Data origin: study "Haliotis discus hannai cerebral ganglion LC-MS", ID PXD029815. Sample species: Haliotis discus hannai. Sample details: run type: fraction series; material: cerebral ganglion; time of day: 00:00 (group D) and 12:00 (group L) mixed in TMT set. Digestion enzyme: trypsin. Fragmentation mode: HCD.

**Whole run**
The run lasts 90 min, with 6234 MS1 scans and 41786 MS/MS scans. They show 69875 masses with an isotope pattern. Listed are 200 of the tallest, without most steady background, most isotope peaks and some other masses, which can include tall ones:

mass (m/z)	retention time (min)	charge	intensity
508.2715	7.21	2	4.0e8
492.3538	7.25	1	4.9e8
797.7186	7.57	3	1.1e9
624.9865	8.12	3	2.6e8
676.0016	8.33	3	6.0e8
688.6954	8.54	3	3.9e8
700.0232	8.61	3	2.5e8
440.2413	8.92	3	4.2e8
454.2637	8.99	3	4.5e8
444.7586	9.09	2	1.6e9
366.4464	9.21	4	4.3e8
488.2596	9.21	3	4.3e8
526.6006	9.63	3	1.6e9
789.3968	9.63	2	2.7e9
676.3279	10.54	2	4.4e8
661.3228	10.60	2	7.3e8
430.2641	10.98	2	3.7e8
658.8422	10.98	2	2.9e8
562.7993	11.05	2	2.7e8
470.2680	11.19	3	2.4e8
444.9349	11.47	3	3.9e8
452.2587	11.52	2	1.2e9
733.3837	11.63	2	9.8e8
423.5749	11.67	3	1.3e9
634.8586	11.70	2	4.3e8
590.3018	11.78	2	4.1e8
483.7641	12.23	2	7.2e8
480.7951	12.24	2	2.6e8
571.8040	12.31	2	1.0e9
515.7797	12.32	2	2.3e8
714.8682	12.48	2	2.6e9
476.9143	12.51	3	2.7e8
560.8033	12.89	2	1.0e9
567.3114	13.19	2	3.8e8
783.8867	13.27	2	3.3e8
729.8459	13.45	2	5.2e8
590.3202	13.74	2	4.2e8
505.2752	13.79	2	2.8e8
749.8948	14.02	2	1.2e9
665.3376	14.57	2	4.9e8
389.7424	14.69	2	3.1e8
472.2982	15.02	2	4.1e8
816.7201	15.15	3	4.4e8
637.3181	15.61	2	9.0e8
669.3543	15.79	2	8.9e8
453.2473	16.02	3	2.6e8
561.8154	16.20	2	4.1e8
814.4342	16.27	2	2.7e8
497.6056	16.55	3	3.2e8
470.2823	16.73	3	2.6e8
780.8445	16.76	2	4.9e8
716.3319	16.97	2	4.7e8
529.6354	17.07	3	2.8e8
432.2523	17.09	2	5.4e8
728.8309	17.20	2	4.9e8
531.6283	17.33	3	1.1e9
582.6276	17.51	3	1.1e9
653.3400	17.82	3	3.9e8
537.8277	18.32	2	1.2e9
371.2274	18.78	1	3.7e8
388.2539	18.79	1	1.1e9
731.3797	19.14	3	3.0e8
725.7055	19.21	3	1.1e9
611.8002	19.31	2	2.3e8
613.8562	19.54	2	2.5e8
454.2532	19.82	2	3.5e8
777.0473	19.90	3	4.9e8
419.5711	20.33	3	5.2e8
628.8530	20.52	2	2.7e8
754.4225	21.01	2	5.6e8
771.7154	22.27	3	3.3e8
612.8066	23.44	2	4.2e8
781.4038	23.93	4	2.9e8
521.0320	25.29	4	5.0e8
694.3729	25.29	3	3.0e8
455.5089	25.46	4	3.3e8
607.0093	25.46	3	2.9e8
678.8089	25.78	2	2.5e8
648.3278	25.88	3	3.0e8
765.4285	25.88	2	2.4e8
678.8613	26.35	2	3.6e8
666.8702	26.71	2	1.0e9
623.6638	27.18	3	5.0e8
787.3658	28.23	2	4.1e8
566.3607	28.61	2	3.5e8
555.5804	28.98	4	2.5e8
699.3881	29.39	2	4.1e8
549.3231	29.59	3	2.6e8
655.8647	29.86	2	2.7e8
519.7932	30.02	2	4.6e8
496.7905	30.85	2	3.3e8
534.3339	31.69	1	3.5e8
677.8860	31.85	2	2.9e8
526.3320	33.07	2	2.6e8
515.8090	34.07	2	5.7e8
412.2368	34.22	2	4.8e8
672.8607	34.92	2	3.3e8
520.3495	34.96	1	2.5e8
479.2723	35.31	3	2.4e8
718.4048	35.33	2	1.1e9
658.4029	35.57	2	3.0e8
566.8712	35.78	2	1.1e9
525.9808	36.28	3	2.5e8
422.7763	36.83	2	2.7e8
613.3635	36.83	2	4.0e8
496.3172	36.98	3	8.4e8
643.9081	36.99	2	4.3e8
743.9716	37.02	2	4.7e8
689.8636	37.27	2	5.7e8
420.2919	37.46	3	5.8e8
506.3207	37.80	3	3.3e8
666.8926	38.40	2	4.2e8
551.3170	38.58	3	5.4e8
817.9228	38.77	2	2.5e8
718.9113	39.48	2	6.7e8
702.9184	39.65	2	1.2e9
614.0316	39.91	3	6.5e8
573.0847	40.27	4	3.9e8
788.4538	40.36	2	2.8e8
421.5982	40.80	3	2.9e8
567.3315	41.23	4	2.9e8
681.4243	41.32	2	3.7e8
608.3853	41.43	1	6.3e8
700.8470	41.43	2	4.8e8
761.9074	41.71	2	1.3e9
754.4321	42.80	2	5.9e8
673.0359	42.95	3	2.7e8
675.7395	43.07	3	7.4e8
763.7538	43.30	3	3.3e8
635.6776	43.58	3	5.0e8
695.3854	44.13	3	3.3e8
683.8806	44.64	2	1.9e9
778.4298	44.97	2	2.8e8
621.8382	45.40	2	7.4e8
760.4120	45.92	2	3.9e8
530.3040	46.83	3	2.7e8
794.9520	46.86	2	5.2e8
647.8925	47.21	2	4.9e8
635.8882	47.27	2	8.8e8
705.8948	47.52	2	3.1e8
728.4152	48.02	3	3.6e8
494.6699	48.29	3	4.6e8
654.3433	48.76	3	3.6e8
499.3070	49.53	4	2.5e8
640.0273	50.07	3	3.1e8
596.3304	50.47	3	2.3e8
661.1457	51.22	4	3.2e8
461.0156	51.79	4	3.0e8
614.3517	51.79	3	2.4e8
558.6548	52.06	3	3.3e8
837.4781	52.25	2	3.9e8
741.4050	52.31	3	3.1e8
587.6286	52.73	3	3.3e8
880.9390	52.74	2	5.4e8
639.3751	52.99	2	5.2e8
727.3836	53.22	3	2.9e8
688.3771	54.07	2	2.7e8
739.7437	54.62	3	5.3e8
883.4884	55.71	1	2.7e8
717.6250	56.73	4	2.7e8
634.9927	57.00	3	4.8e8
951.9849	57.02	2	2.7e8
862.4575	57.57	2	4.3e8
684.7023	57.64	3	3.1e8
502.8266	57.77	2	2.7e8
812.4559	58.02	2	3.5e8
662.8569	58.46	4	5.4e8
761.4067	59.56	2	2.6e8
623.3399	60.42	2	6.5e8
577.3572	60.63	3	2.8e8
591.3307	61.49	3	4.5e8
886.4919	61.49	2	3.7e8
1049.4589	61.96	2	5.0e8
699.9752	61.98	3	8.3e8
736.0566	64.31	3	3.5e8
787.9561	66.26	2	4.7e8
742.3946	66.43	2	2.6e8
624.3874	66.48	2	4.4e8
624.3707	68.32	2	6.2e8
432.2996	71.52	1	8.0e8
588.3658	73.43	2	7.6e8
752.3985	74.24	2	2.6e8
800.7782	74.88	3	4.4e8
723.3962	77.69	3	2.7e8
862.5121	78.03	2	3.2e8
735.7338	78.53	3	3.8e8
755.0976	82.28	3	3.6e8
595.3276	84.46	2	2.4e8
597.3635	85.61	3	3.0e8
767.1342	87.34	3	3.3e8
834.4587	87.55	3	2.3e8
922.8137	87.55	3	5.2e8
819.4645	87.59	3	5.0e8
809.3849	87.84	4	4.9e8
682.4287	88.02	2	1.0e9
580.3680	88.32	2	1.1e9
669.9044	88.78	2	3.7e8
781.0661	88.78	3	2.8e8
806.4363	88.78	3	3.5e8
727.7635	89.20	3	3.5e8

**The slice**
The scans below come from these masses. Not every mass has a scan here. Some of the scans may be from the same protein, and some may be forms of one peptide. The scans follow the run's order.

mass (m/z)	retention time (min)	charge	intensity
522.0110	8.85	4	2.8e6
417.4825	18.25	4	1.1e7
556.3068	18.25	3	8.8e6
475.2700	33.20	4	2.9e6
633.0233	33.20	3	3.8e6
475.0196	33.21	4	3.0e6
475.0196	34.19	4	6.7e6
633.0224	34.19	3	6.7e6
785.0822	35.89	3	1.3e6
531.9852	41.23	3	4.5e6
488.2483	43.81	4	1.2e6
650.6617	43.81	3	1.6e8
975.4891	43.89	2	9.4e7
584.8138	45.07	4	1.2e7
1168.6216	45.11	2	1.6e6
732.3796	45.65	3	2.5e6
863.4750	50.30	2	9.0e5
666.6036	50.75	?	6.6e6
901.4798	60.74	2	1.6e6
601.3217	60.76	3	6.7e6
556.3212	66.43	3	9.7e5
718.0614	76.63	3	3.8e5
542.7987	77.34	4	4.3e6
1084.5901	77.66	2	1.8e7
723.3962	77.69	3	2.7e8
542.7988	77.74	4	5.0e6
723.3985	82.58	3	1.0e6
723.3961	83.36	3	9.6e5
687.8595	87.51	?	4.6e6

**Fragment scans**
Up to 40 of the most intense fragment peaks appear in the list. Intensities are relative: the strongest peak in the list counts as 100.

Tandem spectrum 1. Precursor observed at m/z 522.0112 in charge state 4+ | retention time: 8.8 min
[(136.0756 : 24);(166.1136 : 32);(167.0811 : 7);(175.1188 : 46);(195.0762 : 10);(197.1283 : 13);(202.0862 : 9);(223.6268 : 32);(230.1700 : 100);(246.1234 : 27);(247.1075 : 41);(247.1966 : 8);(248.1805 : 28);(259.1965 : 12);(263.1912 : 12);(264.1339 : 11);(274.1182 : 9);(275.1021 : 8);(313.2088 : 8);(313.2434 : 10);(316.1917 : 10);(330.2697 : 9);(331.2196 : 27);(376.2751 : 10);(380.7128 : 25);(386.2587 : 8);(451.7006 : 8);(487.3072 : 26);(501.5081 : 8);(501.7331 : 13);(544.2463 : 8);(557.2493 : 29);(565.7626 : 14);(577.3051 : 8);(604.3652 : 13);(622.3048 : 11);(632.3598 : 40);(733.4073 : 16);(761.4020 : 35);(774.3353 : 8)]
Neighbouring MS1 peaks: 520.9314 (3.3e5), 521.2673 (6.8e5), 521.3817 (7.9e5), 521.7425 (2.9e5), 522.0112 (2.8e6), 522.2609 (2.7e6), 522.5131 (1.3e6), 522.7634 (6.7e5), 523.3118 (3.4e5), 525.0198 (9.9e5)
Best match: QYK(+229.16)EIQM(+15.99)QTEDDRR - low
Interpreted peaks: Y immonium 136.0756, y2^2 166.1136, y1 175.1188, y3^2 223.6268, intact tag 230.1700, a2 264.1339, b2-H2O 274.1182, b2-NH3 275.1021, y2-H2O 313.2088, b3-H2O^2 316.1917, y2 331.2196, b4-H2O^2 380.7128, y7-NH3^2 451.7006, int(K(+229.16)E) 487.3072, y4-NH3 544.2463, b3-NH3 632.3598, b4-NH3 761.4020, y6-NH3 774.3353

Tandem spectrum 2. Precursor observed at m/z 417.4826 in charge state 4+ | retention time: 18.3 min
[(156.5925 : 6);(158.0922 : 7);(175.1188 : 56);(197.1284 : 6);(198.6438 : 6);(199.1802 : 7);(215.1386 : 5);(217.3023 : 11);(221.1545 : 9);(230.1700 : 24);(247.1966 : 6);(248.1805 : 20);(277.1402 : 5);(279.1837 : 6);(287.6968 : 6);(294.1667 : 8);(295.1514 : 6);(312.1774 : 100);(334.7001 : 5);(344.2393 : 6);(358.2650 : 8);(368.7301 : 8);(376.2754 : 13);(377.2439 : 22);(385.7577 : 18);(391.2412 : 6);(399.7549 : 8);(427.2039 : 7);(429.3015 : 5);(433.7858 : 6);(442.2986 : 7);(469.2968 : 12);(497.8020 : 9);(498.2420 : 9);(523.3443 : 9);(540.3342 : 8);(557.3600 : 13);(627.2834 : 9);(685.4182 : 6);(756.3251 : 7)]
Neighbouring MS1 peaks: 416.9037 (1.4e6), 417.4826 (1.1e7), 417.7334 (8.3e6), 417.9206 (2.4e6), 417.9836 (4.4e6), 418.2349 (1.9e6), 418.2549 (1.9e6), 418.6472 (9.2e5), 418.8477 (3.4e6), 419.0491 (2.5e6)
Best match: (+229.16)-KAQQLIEEADHR - high; K(+229.16)AQQLIEEADHR - very low
Interpreted peaks (first sequence): y2^2 156.5925, y1-NH3 158.0922, y1 175.1188, intact tag 230.1700, b3^2 279.1837, y2-H2O 294.1667, y2-NH3 295.1514, y2 312.1774, b4-NH3^2 334.7001, b1 358.2650, b5-NH3^2 391.2412, b5^2 399.7549, y3 427.2039, b2 429.3015, y4 498.2420, b3-NH3 540.3342, b3 557.3600, y5 627.2834, b4 685.4182, y6 756.3251

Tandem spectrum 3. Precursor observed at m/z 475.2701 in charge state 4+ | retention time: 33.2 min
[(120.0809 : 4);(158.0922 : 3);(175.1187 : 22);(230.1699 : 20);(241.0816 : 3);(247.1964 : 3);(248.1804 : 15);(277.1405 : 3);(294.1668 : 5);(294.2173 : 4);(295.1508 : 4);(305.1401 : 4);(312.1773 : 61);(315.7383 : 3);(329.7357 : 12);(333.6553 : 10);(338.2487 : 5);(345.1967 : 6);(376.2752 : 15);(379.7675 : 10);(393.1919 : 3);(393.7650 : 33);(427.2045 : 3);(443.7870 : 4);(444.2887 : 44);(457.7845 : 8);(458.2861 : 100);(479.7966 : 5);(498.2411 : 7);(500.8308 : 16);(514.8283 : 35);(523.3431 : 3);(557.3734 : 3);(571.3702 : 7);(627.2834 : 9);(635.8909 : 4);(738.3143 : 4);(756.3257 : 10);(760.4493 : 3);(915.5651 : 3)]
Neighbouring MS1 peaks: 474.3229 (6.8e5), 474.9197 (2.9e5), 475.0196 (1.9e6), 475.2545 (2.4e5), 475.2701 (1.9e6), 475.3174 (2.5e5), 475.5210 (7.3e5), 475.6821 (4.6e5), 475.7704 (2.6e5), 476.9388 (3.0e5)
Best match: (+229.16)-K(+229.16)AQQ(+0.98)LIEEADHR selected as M+1 - high
Interpreted peaks: y1-NH3 158.0922, y1 175.1187, intact tag 230.1699, y2-H2O 294.1668, b1^2 294.2173, y2-NH3 295.1508, y5-H2O^2 305.1401, y2 312.1773, b2^2 329.7357, b3^2 393.7650, y3 427.2045, b4^2 458.2861, y4 498.2411, b5^2 514.8283, b6^2 571.3702, y5 627.2834, b7^2 635.8909, y6-H2O 738.3143, y6 756.3257, b4 915.5651

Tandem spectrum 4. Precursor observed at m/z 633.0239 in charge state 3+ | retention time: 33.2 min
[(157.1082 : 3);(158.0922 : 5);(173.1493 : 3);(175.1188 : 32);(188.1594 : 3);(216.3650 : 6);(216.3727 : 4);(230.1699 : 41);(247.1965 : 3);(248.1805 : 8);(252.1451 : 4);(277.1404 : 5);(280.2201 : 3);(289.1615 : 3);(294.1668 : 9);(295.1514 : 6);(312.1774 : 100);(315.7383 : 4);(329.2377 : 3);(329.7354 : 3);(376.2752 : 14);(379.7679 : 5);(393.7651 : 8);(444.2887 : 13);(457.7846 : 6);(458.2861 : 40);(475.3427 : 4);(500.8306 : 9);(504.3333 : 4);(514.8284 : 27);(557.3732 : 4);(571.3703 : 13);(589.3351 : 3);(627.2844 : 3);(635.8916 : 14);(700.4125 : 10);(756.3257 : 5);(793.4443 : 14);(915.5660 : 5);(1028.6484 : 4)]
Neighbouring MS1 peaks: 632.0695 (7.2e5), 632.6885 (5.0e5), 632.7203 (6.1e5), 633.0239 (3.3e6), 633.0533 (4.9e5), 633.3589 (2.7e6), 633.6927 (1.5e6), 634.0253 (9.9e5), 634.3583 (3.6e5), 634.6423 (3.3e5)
Compared with scan 2, the neutral mass is about 230.15 Da heavier. The peaks in common include that scan's y1, y2, y5 and y6. Shifted by that mass, divided by the ion's charge: that scan's b4 to 915.5660, b5^2 to 514.8284.
Best match: (+229.16)-K(+229.16)AQQ(+0.98)LIEEADHR - high
Interpreted peaks: y1-H2O 157.1082, y1-NH3 158.0922, y1 175.1188, intact tag 230.1699, y2-H2O 294.1668, y2-NH3 295.1514, y2 312.1774, b2^2 329.7354, b3^2 393.7651, b4^2 458.2861, b5^2 514.8284, b6^2 571.3703, y5 627.2844, b7^2 635.8916, b8^2 700.4125, y6 756.3257, b10^2 793.4443, b4 915.5660, b5 1028.6484

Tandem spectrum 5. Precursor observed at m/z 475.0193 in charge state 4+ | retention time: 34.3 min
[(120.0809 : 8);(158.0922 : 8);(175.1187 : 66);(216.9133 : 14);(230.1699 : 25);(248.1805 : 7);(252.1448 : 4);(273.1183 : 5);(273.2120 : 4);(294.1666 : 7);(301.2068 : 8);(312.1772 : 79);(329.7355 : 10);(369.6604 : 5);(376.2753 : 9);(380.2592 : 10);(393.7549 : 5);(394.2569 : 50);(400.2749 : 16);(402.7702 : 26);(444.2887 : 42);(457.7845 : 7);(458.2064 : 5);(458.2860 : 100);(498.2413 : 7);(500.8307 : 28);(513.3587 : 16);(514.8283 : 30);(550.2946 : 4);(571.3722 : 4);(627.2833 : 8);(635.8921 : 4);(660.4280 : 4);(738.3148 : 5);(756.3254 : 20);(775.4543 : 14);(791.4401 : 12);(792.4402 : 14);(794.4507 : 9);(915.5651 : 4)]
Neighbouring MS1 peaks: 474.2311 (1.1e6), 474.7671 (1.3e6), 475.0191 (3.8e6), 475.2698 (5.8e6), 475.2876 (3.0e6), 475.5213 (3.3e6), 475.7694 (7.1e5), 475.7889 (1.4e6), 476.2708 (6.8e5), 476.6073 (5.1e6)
Same neutral mass as scan 4, at another charge. A modification may sit on another residue here, which would move the fragments between the two sites. The peaks in common include scan 4's b4^2, b5^2, b6^2, b7^2, y1, y2, y5 and y6.
Best match: (+229.16)-K(+229.16)AQ(+0.98)QLIEEADHR - high; (+229.16)-K(+229.16)AQQ(+0.98)LIEEADHR - very low
Interpreted peaks (first sequence): y1-NH3 158.0922, y1 175.1187, intact tag 230.1699, y2-H2O 294.1666, y2 312.1772, b2^2 329.7355, y6-H2O^2 369.6604, b3^2 394.2569, b4^2 458.2860, y4 498.2413, b5^2 514.8283, b6^2 571.3722, y5 627.2833, b7^2 635.8921, y6-H2O 738.3148, y6 756.3254, b4 915.5651

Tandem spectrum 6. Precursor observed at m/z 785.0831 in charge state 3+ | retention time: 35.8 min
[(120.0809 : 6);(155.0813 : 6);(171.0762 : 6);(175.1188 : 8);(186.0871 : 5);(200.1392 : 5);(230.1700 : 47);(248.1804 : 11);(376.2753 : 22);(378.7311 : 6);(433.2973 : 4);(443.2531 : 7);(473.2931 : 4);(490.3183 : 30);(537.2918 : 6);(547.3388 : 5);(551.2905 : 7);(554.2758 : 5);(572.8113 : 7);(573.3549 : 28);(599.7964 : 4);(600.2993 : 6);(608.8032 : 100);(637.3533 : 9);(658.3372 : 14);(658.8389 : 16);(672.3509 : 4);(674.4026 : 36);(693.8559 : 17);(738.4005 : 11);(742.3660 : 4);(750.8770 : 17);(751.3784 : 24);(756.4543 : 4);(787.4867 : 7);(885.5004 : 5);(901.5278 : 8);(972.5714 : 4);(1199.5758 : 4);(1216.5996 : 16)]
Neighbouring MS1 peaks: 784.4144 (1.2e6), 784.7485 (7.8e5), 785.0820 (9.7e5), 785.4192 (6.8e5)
Best match: (+229.16)-RQIEESEDVANLTM(+15.99)NK(+229.16) selected as M+2 - very high
Interpreted peaks: int(AN) 186.0871, intact tag 230.1700, y1 376.2753, b4^2 378.7311, b5^2 443.2531, y2-NH3 473.2931, y2 490.3183, b7^2 551.2905, y3-CH4SO 573.3549, b8-H2O^2 599.7964, b8-H2O^2 M+1 600.2993, b8^2 608.8032, y3 637.3533, b9^2 658.3372, b9^2 M+1 658.8389, y4-CH4SO 674.4026, b10^2 693.8559, y4 738.4005, b11-NH3^2 742.3660, b11^2 750.8770, b11^2 M+1 751.3784, b4 756.4543, y5-CH4SO 787.4867, b5 885.5004, y6-CH4SO 901.5278, y7-CH4SO 972.5714, b8-NH3 1199.5758, b8 1216.5996

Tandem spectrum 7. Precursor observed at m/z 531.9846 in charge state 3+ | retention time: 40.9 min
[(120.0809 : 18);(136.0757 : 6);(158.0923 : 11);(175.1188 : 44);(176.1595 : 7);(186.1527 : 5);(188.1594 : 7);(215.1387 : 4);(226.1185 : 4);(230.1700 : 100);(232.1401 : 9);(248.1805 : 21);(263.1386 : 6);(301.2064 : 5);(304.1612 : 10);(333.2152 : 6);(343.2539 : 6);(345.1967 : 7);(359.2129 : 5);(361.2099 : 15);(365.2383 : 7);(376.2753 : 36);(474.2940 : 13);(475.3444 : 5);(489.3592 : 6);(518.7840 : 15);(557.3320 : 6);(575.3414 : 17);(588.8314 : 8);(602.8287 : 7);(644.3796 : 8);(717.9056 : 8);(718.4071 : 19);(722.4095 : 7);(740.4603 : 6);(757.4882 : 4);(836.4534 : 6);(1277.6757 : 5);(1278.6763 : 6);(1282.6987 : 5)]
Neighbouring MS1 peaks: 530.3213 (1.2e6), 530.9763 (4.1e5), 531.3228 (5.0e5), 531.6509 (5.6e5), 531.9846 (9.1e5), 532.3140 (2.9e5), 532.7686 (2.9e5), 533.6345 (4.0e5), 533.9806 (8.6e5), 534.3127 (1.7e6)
Best match: (+229.16)-MLTFNPQK(+229.16)R selected as M+1 - very high
Interpreted peaks: F immonium 120.0809, y1-NH3 158.0923, y1 175.1188, intact tag 230.1700, a1 333.2152, b1 361.2099, b2 474.2940, b3-H2O 557.3320, b3 575.3414, b4 722.4095, y4-NH3 740.4603, y4 757.4882, b5 836.4534

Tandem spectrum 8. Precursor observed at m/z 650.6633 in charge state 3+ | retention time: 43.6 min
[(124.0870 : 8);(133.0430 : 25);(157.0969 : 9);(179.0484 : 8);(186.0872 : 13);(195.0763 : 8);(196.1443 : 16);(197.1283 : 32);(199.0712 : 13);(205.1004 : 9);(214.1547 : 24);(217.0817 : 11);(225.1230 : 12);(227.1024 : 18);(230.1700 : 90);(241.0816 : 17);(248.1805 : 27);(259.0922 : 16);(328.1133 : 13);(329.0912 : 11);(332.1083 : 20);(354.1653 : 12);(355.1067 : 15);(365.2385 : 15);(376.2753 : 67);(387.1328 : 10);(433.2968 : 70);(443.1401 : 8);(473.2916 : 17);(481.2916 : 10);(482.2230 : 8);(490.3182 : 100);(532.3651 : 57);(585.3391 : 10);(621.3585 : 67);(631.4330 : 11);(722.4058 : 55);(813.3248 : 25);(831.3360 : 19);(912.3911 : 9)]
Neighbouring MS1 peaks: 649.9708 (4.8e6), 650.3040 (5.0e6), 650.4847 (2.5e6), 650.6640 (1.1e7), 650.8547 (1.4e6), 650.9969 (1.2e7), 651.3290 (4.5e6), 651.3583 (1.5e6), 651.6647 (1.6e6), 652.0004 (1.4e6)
Best match: QIEESEDVANLTMNK(+229.16) - high
Interpreted peaks: int(AN) 186.0872, int(ES-H2O) 199.0712, a2 214.1547, int(ES) 217.0817, b2-NH3 225.1230, intact tag 230.1700, int(EE-H2O) 241.0816, int(EE) 259.0922, int(SED) 332.1083, b3-NH3 354.1653, y1 376.2753, y2-NH3 473.2916, b4-H2O 482.2230, y2 490.3182, y3 621.3585, y4 722.4058, b7-H2O 813.3248, b7 831.3360, b8-H2O 912.3911

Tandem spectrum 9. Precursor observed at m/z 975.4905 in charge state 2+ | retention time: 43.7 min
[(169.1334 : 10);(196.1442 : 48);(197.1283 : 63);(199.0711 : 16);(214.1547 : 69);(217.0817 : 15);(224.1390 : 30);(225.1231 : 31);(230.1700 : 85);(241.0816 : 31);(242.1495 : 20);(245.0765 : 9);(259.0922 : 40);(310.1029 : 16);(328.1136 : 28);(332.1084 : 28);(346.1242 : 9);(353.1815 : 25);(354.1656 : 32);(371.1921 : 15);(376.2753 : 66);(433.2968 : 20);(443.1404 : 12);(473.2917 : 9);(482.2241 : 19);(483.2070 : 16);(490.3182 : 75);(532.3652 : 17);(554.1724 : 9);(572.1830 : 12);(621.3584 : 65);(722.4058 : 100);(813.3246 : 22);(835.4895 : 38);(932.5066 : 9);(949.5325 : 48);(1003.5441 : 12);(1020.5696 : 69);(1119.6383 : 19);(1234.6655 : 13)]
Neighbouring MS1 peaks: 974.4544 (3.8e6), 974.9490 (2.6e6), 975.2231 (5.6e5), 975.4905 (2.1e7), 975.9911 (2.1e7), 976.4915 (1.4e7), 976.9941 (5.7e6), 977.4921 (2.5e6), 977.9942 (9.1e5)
Same neutral mass as scan 8, at another charge and at about the same time. Recurring here: that scan's y1, y2, y3 and y4.
Best match: QIEESEDVANLTMNK(+229.16) - very high
Interpreted peaks: int(ES-H2O) 199.0711, a2 214.1547, int(ES) 217.0817, b2-H2O 224.1390, b2-NH3 225.1231, intact tag 230.1700, int(EE-H2O) 241.0816, b2 242.1495, int(ED) 245.0765, int(EE) 259.0922, int(EES-H2O) 328.1136, int(SED) 332.1084, int(EES) 346.1242, b3-H2O 353.1815, b3-NH3 354.1656, b3 371.1921, y1 376.2753, y2-NH3 473.2917, b4-H2O 482.2241, b4-NH3 483.2070, y2 490.3182, y3 621.3584, y4 722.4058, b7-H2O 813.3246, y5 835.4895, y6-NH3 932.5066, y6 949.5325, y7-NH3 1003.5441, y7 1020.5696, y8 1119.6383, y9 1234.6655

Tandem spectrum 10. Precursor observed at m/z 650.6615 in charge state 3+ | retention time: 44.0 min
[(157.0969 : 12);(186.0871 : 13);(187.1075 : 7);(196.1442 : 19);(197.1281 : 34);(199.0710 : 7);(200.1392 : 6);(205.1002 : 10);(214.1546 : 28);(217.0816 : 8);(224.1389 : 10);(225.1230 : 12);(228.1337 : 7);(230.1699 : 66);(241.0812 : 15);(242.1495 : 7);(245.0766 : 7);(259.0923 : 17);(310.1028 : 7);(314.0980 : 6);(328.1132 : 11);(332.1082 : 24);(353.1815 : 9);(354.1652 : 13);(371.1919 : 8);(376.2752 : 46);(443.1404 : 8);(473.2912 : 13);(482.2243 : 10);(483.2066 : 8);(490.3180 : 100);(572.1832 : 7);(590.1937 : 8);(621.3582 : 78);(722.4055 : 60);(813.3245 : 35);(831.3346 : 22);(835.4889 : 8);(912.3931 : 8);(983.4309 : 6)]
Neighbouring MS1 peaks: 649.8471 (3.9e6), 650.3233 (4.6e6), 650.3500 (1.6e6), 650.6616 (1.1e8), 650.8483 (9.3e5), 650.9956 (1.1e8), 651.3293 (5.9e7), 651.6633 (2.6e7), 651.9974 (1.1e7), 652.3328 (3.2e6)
The same neutral mass as scan 9, in a different charge state and at about the same time. The peaks in common include that scan's b2, b3, y1, y2, y3, y4 and y5.
Best match: QIEESEDVANLTMNK(+229.16) - very high
Interpreted peaks: int(AN) 186.0871, int(ES-H2O) 199.0710, int(NL-CO) 200.1392, a2 214.1546, int(ES) 217.0816, b2-H2O 224.1389, b2-NH3 225.1230, int(NL) 228.1337, intact tag 230.1699, int(EE-H2O) 241.0812, b2 242.1495, int(ED) 245.0766, int(EE) 259.0923, int(SED-H2O) 314.0980, int(SED) 332.1082, b3-H2O 353.1815, b3-NH3 354.1652, b3 371.1919, y1 376.2752, y2-NH3 473.2912, b4-H2O 482.2243, b4-NH3 483.2066, y2 490.3180, y3 621.3582, y4 722.4055, b7-H2O 813.3245, b7 831.3346, y5 835.4889, b8-H2O 912.3931, b9-H2O 983.4309

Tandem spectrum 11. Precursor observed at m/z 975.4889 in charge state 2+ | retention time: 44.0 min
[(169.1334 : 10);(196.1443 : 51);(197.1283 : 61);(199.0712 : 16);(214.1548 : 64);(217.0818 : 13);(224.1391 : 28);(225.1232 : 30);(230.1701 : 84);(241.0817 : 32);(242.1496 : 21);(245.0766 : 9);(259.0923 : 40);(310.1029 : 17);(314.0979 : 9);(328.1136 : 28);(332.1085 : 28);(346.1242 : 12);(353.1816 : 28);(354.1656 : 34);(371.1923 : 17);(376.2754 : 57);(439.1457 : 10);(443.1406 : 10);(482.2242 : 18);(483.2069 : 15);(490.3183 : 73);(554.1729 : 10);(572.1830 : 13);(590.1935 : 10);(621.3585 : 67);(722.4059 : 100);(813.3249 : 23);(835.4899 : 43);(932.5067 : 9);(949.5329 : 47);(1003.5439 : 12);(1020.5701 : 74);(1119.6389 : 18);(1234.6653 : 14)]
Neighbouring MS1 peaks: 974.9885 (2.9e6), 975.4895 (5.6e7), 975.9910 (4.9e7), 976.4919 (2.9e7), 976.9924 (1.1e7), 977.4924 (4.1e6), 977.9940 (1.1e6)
Same neutral mass as scan 10, in a different charge state and at about the same time. The peaks in common include scan 10's b2, b3, y1, y2, y3, y4 and y5.
Best match: QIEESEDVANLTMNK(+229.16) - very high
Interpreted peaks: int(ES-H2O) 199.0712, a2 214.1548, int(ES) 217.0818, b2-H2O 224.1391, b2-NH3 225.1232, intact tag 230.1701, int(EE-H2O) 241.0817, b2 242.1496, int(ED) 245.0766, int(EE) 259.0923, int(SED-H2O) 314.0979, int(EES-H2O) 328.1136, int(SED) 332.1085, int(EES) 346.1242, b3-H2O 353.1816, b3-NH3 354.1656, b3 371.1923, y1 376.2754, b4-H2O 482.2242, b4-NH3 483.2069, y2 490.3183, y3 621.3585, y4 722.4059, b7-H2O 813.3249, y5 835.4899, y6-NH3 932.5067, y6 949.5329, y7-NH3 1003.5439, y7 1020.5701, y8 1119.6389, y9 1234.6653

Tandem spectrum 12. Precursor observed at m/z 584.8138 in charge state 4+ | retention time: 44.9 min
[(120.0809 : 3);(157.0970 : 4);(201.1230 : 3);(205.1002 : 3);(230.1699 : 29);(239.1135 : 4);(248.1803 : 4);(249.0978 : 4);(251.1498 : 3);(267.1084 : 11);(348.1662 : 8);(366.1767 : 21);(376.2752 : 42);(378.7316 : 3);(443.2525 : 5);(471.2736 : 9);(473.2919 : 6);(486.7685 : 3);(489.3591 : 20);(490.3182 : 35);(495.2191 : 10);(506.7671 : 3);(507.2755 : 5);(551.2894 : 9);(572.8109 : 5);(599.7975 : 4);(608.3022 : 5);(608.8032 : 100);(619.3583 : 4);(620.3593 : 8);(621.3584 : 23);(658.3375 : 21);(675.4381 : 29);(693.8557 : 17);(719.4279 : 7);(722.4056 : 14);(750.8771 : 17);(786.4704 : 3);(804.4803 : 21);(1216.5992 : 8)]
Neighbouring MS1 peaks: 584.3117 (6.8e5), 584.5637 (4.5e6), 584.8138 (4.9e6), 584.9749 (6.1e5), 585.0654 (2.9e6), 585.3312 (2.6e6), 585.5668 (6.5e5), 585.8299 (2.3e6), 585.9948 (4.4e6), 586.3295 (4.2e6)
Best match: (+229.16)-RQIEESEDVANLTMNK(+229.16) selected as M+1 - very high
Interpreted peaks: intact tag 230.1699, y1 376.2752, b4^2 378.7316, b5^2 443.2525, y2-NH3 473.2919, b6^2 486.7685, y2 490.3182, b7^2 551.2894, b8-H2O^2 599.7975, b8^2 608.8032, y3 621.3584, b9^2 658.3375, b10^2 693.8557, y4 722.4056, b11^2 750.8771, b8 1216.5992

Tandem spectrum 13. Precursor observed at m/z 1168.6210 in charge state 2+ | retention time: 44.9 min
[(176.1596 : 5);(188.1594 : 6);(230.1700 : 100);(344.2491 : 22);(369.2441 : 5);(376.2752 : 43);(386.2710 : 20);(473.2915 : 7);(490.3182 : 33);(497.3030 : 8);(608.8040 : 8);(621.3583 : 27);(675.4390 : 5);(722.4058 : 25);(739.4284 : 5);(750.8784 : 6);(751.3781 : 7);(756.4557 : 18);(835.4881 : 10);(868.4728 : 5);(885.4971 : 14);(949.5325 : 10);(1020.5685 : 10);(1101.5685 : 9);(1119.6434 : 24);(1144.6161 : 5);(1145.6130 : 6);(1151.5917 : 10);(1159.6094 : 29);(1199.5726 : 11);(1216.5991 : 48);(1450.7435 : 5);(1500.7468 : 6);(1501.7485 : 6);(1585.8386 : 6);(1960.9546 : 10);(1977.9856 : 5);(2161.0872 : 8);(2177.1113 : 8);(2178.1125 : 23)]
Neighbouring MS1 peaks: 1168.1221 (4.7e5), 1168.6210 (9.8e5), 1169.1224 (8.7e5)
Best match: (+229.16)-RQIEESEDVANLTMNK(+229.16) selected as M+1 - very high
Interpreted peaks: intact tag 230.1700, y1 376.2752, b1 386.2710, y2-NH3 473.2915, y2 490.3182, b2-NH3 497.3030, b8^2 608.8040, y3 621.3583, y4 722.4058, b4-NH3 739.4284, b11^2 750.8784, b11^2 M+1 751.3781, b4 756.4557, y5 835.4881, b5-NH3 868.4728, b5 885.4971, y6 949.5325, y7 1020.5685, b7 1101.5685, y8 1119.6434, precursor-NH3^2 1159.6094, b8-NH3 1199.5726, b8 1216.5991, y11 1450.7435, b11 1500.7468, b11 M+1 1501.7485

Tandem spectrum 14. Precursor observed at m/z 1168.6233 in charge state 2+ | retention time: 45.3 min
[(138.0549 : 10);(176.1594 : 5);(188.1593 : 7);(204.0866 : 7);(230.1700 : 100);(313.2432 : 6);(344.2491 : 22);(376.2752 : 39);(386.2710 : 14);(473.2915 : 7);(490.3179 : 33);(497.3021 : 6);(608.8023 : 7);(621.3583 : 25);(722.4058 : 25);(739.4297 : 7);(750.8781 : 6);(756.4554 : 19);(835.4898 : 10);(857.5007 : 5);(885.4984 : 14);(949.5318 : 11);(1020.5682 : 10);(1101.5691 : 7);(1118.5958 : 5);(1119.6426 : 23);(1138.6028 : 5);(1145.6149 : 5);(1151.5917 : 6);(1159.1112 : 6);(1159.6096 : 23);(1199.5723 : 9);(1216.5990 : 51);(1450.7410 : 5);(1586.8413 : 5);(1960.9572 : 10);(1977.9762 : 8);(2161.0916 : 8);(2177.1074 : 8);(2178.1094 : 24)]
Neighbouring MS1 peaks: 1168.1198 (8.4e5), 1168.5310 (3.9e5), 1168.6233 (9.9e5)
Best match: (+229.16)-RQIEESEDVANLTMNK(+229.16) selected as M+1 - very high
Interpreted peaks: intact tag 230.1700, y1 376.2752, b1 386.2710, y2-NH3 473.2915, y2 490.3179, b2-NH3 497.3021, b8^2 608.8023, y3 621.3583, y4 722.4058, b4-NH3 739.4297, b11^2 750.8781, b4 756.4554, y5 835.4898, a5 857.5007, b5 885.4984, y6 949.5318, y7 1020.5682, b7 1101.5691, y8 1119.6426, precursor-H2O^2 1159.1112, precursor-NH3^2 1159.6096, b8-NH3 1199.5723, b8 1216.5990, y11 1450.7410

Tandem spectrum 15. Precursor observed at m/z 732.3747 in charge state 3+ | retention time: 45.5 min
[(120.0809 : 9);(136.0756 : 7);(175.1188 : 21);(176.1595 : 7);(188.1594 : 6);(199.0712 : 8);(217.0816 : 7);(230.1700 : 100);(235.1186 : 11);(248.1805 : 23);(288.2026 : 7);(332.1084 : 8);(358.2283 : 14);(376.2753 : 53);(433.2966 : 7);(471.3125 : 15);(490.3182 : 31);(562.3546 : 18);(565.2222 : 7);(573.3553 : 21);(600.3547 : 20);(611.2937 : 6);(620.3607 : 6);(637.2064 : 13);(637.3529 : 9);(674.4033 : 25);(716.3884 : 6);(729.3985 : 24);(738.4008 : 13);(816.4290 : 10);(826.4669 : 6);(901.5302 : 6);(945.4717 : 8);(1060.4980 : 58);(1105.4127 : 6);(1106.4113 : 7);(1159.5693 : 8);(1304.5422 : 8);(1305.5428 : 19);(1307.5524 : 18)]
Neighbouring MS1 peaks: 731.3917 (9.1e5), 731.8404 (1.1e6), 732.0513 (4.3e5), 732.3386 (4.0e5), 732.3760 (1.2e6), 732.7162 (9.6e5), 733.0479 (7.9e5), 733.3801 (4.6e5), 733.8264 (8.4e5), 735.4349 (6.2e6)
Best match: (+229.16)-QIEESEDVANLTM(+15.99)NK(+229.16) - high
Interpreted peaks: intact tag 230.1700, int(SED) 332.1084, b1 358.2283, y1 376.2753, b2 471.3125, y2 490.3182, y3-CH4SO 573.3553, b3 600.3547, y3 637.3529, y4-CH4SO 674.4033, b4 729.3985, y4 738.4008, b5 816.4290, y6-CH4SO 901.5302, b6 945.4717, b7 1060.4980, b8 1159.5693

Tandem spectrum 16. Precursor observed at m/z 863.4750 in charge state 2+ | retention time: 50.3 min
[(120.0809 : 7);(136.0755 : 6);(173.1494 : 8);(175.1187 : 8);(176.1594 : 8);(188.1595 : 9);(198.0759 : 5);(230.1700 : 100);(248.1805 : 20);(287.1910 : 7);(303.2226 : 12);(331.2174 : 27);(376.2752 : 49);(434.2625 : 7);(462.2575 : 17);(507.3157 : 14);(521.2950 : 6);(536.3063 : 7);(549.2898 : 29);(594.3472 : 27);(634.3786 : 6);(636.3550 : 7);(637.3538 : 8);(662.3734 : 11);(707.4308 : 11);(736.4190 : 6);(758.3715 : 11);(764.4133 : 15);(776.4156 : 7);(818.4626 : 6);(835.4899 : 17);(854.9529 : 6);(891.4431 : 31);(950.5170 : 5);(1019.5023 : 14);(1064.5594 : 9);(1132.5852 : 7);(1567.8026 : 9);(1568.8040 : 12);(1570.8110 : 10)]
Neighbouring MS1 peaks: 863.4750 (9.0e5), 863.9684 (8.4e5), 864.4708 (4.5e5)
Best match: (+229.16)-TMSINDQLSMK(+229.16) - high
Interpreted peaks: intact tag 230.1700, a1 303.2226, b1 331.2174, y1 376.2752, a2 434.2625, b2 462.2575, y2 507.3157, a3 521.2950, b3 549.2898, y3 594.3472, a4 634.3786, b4 662.3734, y4 707.4308, b5 776.4156, y5-NH3 818.4626, y5 835.4899, precursor-NH3^2 854.9529, b6 891.4431, y6 950.5170, b7 1019.5023, y7 1064.5594, b8 1132.5852

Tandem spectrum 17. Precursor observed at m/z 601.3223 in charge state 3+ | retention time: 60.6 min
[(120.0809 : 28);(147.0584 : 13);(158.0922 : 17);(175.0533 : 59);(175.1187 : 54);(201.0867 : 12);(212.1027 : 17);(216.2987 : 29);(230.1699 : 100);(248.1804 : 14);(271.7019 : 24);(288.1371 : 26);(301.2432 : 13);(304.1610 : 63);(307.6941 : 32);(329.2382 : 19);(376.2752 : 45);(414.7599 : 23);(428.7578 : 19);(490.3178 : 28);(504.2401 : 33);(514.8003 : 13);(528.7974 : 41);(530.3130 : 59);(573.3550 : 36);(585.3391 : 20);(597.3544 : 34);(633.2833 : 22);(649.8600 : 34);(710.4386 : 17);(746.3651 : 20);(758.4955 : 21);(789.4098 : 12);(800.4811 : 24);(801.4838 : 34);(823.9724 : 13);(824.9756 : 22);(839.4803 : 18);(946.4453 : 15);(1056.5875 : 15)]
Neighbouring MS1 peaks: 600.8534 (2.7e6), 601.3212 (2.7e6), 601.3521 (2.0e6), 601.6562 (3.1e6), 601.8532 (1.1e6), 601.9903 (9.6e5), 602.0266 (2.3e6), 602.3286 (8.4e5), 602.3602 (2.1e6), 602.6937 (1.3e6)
Best match: (+229.16)-IRDLEAELEAEQ(+0.98)R - very high
Interpreted peaks: y1-NH3 158.0922, y1 175.1187, intact tag 230.1699, y2 304.1610, b3^2 307.6941, b5^2 428.7578, y4 504.2401, b7^2 528.7974, b8^2 585.3391, b3-NH3 597.3544, y5 633.2833, b9^2 649.8600, b4-NH3 710.4386, y6 746.3651, b5-NH3 839.4803, y8 946.4453, b7 1056.5875

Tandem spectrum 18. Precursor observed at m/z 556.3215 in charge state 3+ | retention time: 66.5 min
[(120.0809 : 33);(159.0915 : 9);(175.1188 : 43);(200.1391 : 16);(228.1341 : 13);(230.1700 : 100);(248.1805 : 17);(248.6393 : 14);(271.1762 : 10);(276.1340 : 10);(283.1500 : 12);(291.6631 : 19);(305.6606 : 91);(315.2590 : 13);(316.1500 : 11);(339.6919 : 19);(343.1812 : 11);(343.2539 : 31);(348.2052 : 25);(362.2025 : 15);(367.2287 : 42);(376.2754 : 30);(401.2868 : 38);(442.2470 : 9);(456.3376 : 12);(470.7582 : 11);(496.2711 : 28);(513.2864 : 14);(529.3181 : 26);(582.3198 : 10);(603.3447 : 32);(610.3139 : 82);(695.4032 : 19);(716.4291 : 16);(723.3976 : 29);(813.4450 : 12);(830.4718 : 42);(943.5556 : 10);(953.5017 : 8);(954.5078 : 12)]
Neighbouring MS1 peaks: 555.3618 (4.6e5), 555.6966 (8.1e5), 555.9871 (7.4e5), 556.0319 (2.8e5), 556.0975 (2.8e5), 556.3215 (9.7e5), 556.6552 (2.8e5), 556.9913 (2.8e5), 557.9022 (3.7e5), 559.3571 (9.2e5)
Best match: (+229.16)-HENIINISDILR selected as M+1 - very high
Interpreted peaks: y1 175.1188, int(NI-CO) 200.1391, int(NI) 228.1341, intact tag 230.1700, b2^2 248.6393, y2-NH3 271.1762, b3^2 305.6606, int(ISD) 316.1500, b4^2 362.2025, b1 367.2287, y3 401.2868, b2 496.2711, a3 582.3198, y5 603.3447, b3 610.3139, a4 695.4032, y6 716.4291, b4 723.3976, y7-NH3 813.4450, y7 830.4718, y8 943.5556

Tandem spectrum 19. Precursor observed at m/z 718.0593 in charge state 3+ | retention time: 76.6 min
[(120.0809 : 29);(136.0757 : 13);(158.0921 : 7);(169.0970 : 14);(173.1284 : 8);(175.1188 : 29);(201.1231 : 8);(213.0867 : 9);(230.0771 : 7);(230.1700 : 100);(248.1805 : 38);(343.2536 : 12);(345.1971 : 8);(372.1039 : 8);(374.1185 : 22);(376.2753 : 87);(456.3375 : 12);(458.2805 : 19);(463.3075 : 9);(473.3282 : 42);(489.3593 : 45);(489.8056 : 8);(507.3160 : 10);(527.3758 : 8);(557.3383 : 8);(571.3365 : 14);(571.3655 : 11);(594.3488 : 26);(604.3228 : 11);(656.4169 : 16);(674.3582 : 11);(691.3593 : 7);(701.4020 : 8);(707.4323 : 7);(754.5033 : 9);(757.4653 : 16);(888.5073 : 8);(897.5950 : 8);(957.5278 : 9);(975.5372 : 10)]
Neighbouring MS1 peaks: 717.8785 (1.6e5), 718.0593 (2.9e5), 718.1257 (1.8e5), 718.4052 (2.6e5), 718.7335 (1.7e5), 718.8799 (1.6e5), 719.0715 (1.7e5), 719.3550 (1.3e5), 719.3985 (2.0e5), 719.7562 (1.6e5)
Against scan 16, this peptide measures about 426.22 Da heavier. Shared peaks include scan 16's y1, y2, y3 and y4.
Best match: (+229.16)-ILAETMSINDQLSMK(+229.16) - high
Interpreted peaks: intact tag 230.1700, b1 343.2536, y1 376.2753, b2 456.3375, y2 507.3160, b3 527.3758, y3 594.3488, b4 656.4169, y4 707.4323, b5 757.4653, b6 888.5073, b7-H2O 957.5278, b7 975.5372

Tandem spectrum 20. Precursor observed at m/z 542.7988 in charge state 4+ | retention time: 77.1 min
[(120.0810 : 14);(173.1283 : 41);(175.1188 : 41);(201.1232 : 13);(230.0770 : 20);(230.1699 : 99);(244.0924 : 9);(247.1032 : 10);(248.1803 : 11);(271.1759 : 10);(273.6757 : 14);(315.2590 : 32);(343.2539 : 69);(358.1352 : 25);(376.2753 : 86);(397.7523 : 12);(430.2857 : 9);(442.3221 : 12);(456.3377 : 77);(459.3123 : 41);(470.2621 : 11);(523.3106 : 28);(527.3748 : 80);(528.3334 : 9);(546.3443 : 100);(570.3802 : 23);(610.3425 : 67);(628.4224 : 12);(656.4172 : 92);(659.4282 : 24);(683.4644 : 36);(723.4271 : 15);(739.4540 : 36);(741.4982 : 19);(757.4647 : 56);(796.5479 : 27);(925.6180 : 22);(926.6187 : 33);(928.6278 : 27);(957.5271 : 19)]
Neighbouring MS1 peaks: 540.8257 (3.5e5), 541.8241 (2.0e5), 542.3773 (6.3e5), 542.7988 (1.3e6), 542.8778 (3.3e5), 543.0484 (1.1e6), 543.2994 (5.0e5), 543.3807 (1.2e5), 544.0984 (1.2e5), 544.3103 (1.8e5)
Relative to scan 19, the neutral mass is about 16.01 Da heavier. Recurring here: scan 19's b1, b2, b3, b4, b5 and y1. Moved by the same mass: scan 19's y4 to 723.4271.
Best match: (+229.16)-ILAETMSINDQLSM(+15.99)K(+229.16) - very high
Interpreted peaks: int(SI-CO) 173.1283, int(SI) 201.1232, int(ND) 230.0770, intact tag 230.1699, int(DQ) 244.0924, a1 315.2590, b1 343.2539, int(NDQ) 358.1352, y1 376.2753, b2 456.3377, y2-CH4SO 459.3123, y2 523.3106, b3 527.3748, y3-CH4SO 546.3443, y3 610.3425, a4 628.4224, b4 656.4172, y4-CH4SO 659.4282, y4 723.4271, b5-H2O 739.4540, b5 757.4647, b7-H2O 957.5271

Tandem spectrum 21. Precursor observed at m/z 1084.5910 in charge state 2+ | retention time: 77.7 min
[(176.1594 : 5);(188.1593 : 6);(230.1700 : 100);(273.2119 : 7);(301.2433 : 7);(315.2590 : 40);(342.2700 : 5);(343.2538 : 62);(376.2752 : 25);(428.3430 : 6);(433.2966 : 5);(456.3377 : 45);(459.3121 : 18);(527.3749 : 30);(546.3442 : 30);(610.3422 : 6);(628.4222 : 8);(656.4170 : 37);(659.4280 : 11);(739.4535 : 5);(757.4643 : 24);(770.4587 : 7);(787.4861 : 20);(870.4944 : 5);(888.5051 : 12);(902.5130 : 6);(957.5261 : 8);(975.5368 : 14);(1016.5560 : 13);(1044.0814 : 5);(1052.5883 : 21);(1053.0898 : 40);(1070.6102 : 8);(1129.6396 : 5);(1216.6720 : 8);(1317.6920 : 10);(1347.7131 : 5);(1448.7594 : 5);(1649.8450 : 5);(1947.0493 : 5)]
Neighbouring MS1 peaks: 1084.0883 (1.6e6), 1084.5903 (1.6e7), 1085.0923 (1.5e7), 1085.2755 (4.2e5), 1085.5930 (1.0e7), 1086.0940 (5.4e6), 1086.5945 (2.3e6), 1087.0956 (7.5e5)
The same neutral mass as scan 20, at another charge. The peaks in common include that scan's b1, b2, b3, b4, b5, y1 and y3.
Best match: (+229.16)-ILAETMSINDQLSM(+15.99)K(+229.16) - very high
Interpreted peaks: intact tag 230.1700, a1 315.2590, b1 343.2538, y1 376.2752, a2 428.3430, b2 456.3377, y2-CH4SO 459.3121, b3 527.3749, y3-CH4SO 546.3442, y3 610.3422, a4 628.4222, b4 656.4170, y4-CH4SO 659.4280, b5-H2O 739.4535, b5 757.4643, y5-CH4SO 787.4861, b6-H2O 870.4944, b6 888.5051, y6-CH4SO 902.5130, b7-H2O 957.5261, b7 975.5368, y7-CH4SO 1016.5560, precursor-CH4SO^2 1052.5883, precursor-CH4SO^2 M+1 1053.0898, b8-H2O 1070.6102, y8-CH4SO 1129.6396, y9-CH4SO 1216.6720, b10 1317.6920, y10-CH4SO 1347.7131, y11-CH4SO 1448.7594

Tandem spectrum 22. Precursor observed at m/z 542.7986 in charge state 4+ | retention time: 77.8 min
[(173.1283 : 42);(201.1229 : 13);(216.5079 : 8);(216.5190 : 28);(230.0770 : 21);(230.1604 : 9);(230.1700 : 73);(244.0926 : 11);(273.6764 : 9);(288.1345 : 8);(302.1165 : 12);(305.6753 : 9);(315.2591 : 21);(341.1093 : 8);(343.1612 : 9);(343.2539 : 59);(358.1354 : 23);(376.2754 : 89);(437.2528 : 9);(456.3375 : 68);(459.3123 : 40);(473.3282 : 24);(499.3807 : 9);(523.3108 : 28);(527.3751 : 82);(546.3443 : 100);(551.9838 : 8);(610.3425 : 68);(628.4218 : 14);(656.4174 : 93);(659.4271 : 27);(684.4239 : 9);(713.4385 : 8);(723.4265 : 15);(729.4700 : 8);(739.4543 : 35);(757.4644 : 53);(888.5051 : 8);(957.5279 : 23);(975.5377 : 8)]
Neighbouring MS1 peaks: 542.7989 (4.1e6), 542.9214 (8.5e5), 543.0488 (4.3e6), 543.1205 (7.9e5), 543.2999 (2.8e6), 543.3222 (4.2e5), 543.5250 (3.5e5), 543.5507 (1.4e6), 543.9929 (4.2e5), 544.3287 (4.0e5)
Same precursor as scan 20. Shared peaks include that scan's b2, b3, b4, b5, y1, y2, y3 and y4.
Best match: (+229.16)-ILAETMSINDQLSM(+15.99)K(+229.16) - very high
Interpreted peaks: int(SI-CO) 173.1283, int(SI) 201.1229, int(ND) 230.0770, intact tag 230.1700, int(DQ) 244.0926, y3-CH4SO^2 273.6764, y3^2 305.6753, a1 315.2591, int(IND) 343.1612, b1 343.2539, int(NDQ) 358.1354, y1 376.2754, b2 456.3375, y2-CH4SO 459.3123, a3 499.3807, y2 523.3108, b3 527.3751, y3-CH4SO 546.3443, y3 610.3425, a4 628.4218, b4 656.4174, y4-CH4SO 659.4271, y4 723.4265, a5 729.4700, b5-H2O 739.4543, b5 757.4644, b6 888.5051, b7-H2O 957.5279, b7 975.5377

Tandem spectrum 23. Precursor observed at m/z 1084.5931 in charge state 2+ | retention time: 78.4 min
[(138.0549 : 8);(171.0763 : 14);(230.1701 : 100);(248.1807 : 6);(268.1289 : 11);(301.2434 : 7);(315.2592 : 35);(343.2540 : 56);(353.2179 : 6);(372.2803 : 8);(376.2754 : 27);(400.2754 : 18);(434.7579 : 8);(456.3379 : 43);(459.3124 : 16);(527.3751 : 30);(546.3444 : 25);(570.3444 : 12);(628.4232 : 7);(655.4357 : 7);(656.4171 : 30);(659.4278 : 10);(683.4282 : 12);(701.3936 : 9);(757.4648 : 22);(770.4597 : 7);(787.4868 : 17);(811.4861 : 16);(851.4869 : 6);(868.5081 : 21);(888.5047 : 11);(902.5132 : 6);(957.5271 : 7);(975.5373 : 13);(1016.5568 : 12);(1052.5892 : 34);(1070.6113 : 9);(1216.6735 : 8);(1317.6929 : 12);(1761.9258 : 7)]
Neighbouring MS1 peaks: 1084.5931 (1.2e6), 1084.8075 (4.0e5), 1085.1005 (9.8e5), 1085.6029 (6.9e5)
The same precursor as scan 21. The peaks in common include that scan's b2, b3, b4, b5, b6, b7, b10 and y1.
Best match: (+229.16)-ILAETMSINDQLSM(+15.99)K(+229.16) - very high
Interpreted peaks: intact tag 230.1701, a1 315.2592, b1 343.2540, y1 376.2754, b2 456.3379, y2-CH4SO 459.3124, b3 527.3751, y3-CH4SO 546.3444, a4 628.4232, b4 656.4171, y4-CH4SO 659.4278, b5 757.4648, y5-CH4SO 787.4868, y5 851.4869, b6 888.5047, y6-CH4SO 902.5132, b7-H2O 957.5271, b7 975.5373, y7-CH4SO 1016.5568, precursor-CH4SO^2 1052.5892, b8-H2O 1070.6113, y9-CH4SO 1216.6735, b10 1317.6929, y14-CH4SO 1761.9258

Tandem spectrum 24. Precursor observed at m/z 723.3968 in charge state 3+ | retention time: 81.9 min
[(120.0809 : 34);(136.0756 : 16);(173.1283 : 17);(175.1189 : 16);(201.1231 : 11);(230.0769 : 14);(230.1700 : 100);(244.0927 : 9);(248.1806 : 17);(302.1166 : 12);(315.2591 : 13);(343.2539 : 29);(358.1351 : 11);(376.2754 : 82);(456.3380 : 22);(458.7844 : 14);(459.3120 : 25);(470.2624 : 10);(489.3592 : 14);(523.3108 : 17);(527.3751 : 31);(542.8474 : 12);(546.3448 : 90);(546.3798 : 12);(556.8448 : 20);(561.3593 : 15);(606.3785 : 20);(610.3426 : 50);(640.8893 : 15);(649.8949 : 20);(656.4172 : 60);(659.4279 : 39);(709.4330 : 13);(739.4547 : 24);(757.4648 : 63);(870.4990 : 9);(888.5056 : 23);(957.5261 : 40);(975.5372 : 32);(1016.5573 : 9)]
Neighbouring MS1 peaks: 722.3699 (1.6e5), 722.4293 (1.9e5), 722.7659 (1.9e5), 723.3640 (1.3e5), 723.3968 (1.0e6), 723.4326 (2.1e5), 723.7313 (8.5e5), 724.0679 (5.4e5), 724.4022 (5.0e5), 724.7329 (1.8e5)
The same neutral mass as scan 21, in a different charge state, but 4 min later. Recurring here: that scan's b2, b3, b4, b5, b6, b7, y1 and y3.
Best match: (+229.16)-ILAETMSINDQLSM(+15.99)K(+229.16) - very high
Interpreted peaks: int(SI-CO) 173.1283, int(SI) 201.1231, int(ND) 230.0769, intact tag 230.1700, int(DQ) 244.0927, a1 315.2591, b1 343.2539, int(NDQ) 358.1351, y1 376.2754, b2 456.3380, y2-CH4SO 459.3120, y2 523.3108, b3 527.3751, y3-CH4SO 546.3448, y3 610.3426, b4 656.4172, y4-CH4SO 659.4279, b5-H2O 739.4547, b5 757.4648, b6-H2O 870.4990, b6 888.5056, b7-H2O 957.5261, b7 975.5372, y7-CH4SO 1016.5573

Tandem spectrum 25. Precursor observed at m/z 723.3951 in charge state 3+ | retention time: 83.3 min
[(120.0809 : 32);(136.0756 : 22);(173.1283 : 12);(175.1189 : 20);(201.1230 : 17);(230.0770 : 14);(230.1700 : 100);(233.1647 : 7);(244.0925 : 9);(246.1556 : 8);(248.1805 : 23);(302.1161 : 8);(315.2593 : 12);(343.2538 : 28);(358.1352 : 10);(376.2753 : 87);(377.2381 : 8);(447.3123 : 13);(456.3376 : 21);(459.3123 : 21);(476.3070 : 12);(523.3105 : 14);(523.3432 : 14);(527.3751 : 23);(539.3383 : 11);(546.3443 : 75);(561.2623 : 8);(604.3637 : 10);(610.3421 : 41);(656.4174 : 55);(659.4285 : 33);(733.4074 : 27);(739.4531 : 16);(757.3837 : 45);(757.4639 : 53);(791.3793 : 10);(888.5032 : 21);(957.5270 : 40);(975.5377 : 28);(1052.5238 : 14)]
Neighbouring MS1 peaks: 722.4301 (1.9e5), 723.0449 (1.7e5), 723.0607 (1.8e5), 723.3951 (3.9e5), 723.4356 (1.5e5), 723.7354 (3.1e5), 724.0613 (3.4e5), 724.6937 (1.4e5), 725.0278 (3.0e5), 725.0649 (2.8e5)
The same neutral mass as scan 22, in a different charge state, but 6 min later. Shared peaks include scan 22's b3, b4, b5, b6, b7, y1, y2 and y3.
Best match: (+229.16)-ILAETMSINDQLSM(+15.99)K(+229.16) - very high
Interpreted peaks: int(SI-CO) 173.1283, int(SI) 201.1230, int(ND) 230.0770, intact tag 230.1700, int(DQ) 244.0925, a1 315.2593, b1 343.2538, int(NDQ) 358.1352, y1 376.2753, b2 456.3376, y2-CH4SO 459.3123, y2 523.3105, b3 527.3751, y3-CH4SO 546.3443, y3 610.3421, b4 656.4174, y4-CH4SO 659.4285, b5-H2O 739.4531, b5 757.4639, b6 888.5032, b7-H2O 957.5270, b7 975.5377

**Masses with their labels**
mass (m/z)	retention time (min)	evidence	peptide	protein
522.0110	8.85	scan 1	QYK(+229.16)EIQM(+15.99)QTEDDRR (uncertain)	Paramyosin (A0A286QYA2), if the peptide is right
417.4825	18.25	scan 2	(+229.16)-KAQQLIEEADHR (site uncertain)	Paramyosin (A0A286QYA2)
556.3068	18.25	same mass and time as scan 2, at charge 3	(+229.16)-KAQQLIEEADHR (site uncertain)	Paramyosin (A0A286QYA2)
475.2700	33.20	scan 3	(+229.16)-K(+229.16)AQQ(+0.98)LIEEADHR selected as M+1	Paramyosin (A0A286QYA2)
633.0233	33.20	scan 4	(+229.16)-K(+229.16)AQQ(+0.98)LIEEADHR	Paramyosin (A0A286QYA2)
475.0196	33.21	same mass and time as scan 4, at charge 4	(+229.16)-K(+229.16)AQQ(+0.98)LIEEADHR	Paramyosin (A0A286QYA2)
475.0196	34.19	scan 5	(+229.16)-K(+229.16)AQ(+0.98)QLIEEADHR (site uncertain)	Paramyosin (A0A286QYA2)
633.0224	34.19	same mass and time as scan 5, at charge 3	(+229.16)-K(+229.16)AQ(+0.98)QLIEEADHR (site uncertain)	Paramyosin (A0A286QYA2)
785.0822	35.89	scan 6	(+229.16)-RQIEESEDVANLTM(+15.99)NK(+229.16) selected as M+2	Paramyosin (A0A286QYA2)
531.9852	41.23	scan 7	(+229.16)-MLTFNPQK(+229.16)R selected as M+1	Mitogen-activated protein kinase (A0A5J6A8W7)
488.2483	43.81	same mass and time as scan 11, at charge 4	QIEESEDVANLTMNK(+229.16)	Paramyosin (A0A286QYA2)
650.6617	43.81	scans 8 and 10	QIEESEDVANLTMNK(+229.16)	Paramyosin (A0A286QYA2)
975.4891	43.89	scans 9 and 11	QIEESEDVANLTMNK(+229.16)	Paramyosin (A0A286QYA2)
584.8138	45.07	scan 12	(+229.16)-RQIEESEDVANLTMNK(+229.16) selected as M+1	Paramyosin (A0A286QYA2)
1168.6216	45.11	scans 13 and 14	(+229.16)-RQIEESEDVANLTMNK(+229.16) selected as M+1	Paramyosin (A0A286QYA2)
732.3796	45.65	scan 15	(+229.16)-QIEESEDVANLTM(+15.99)NK(+229.16)	Paramyosin (A0A286QYA2)
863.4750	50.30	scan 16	(+229.16)-TMSINDQLSMK(+229.16)	Paramyosin (A0A286QYA2)
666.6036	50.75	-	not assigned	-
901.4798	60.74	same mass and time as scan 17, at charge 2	(+229.16)-IRDLEAELEAEQ(+0.98)R	Paramyosin (A0A286QYA2)
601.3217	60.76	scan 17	(+229.16)-IRDLEAELEAEQ(+0.98)R	Paramyosin (A0A286QYA2)
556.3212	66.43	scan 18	(+229.16)-HENIINISDILR selected as M+1	Mitogen-activated protein kinase (A0A5J6A8W7)
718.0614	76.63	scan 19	(+229.16)-ILAETMSINDQLSMK(+229.16)	Paramyosin (A0A286QYA2)
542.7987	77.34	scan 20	(+229.16)-ILAETMSINDQLSM(+15.99)K(+229.16)	Paramyosin (A0A286QYA2)
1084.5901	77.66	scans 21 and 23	(+229.16)-ILAETMSINDQLSM(+15.99)K(+229.16)	Paramyosin (A0A286QYA2)
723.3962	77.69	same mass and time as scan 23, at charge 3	(+229.16)-ILAETMSINDQLSM(+15.99)K(+229.16)	Paramyosin (A0A286QYA2)
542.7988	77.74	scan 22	(+229.16)-ILAETMSINDQLSM(+15.99)K(+229.16)	Paramyosin (A0A286QYA2)
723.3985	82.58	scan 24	(+229.16)-ILAETMSINDQLSM(+15.99)K(+229.16)	Paramyosin (A0A286QYA2)
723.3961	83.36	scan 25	(+229.16)-ILAETMSINDQLSM(+15.99)K(+229.16)	Paramyosin (A0A286QYA2)
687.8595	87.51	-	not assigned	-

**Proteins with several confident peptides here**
- Scans 2, 3, 4, 5, 6, 8, 9, 10, 11, 12, 13, 14, 15, 16, 17, 19, 20, 21, 22, 23, 24 and 25: 6 peptides of Paramyosin (A0A286QYA2, Haliotis discus). These scans cover residues 742-754, 783-797, 803-818 and 821-832 of its 860 residues. Scan 1 may belong here too.
- Scans 7 and 18: 2 peptides of Mitogen-activated protein kinase (A0A5J6A8W7, Haliotis discus). These scans cover residues 85-96 and 298-306 of its 367 residues.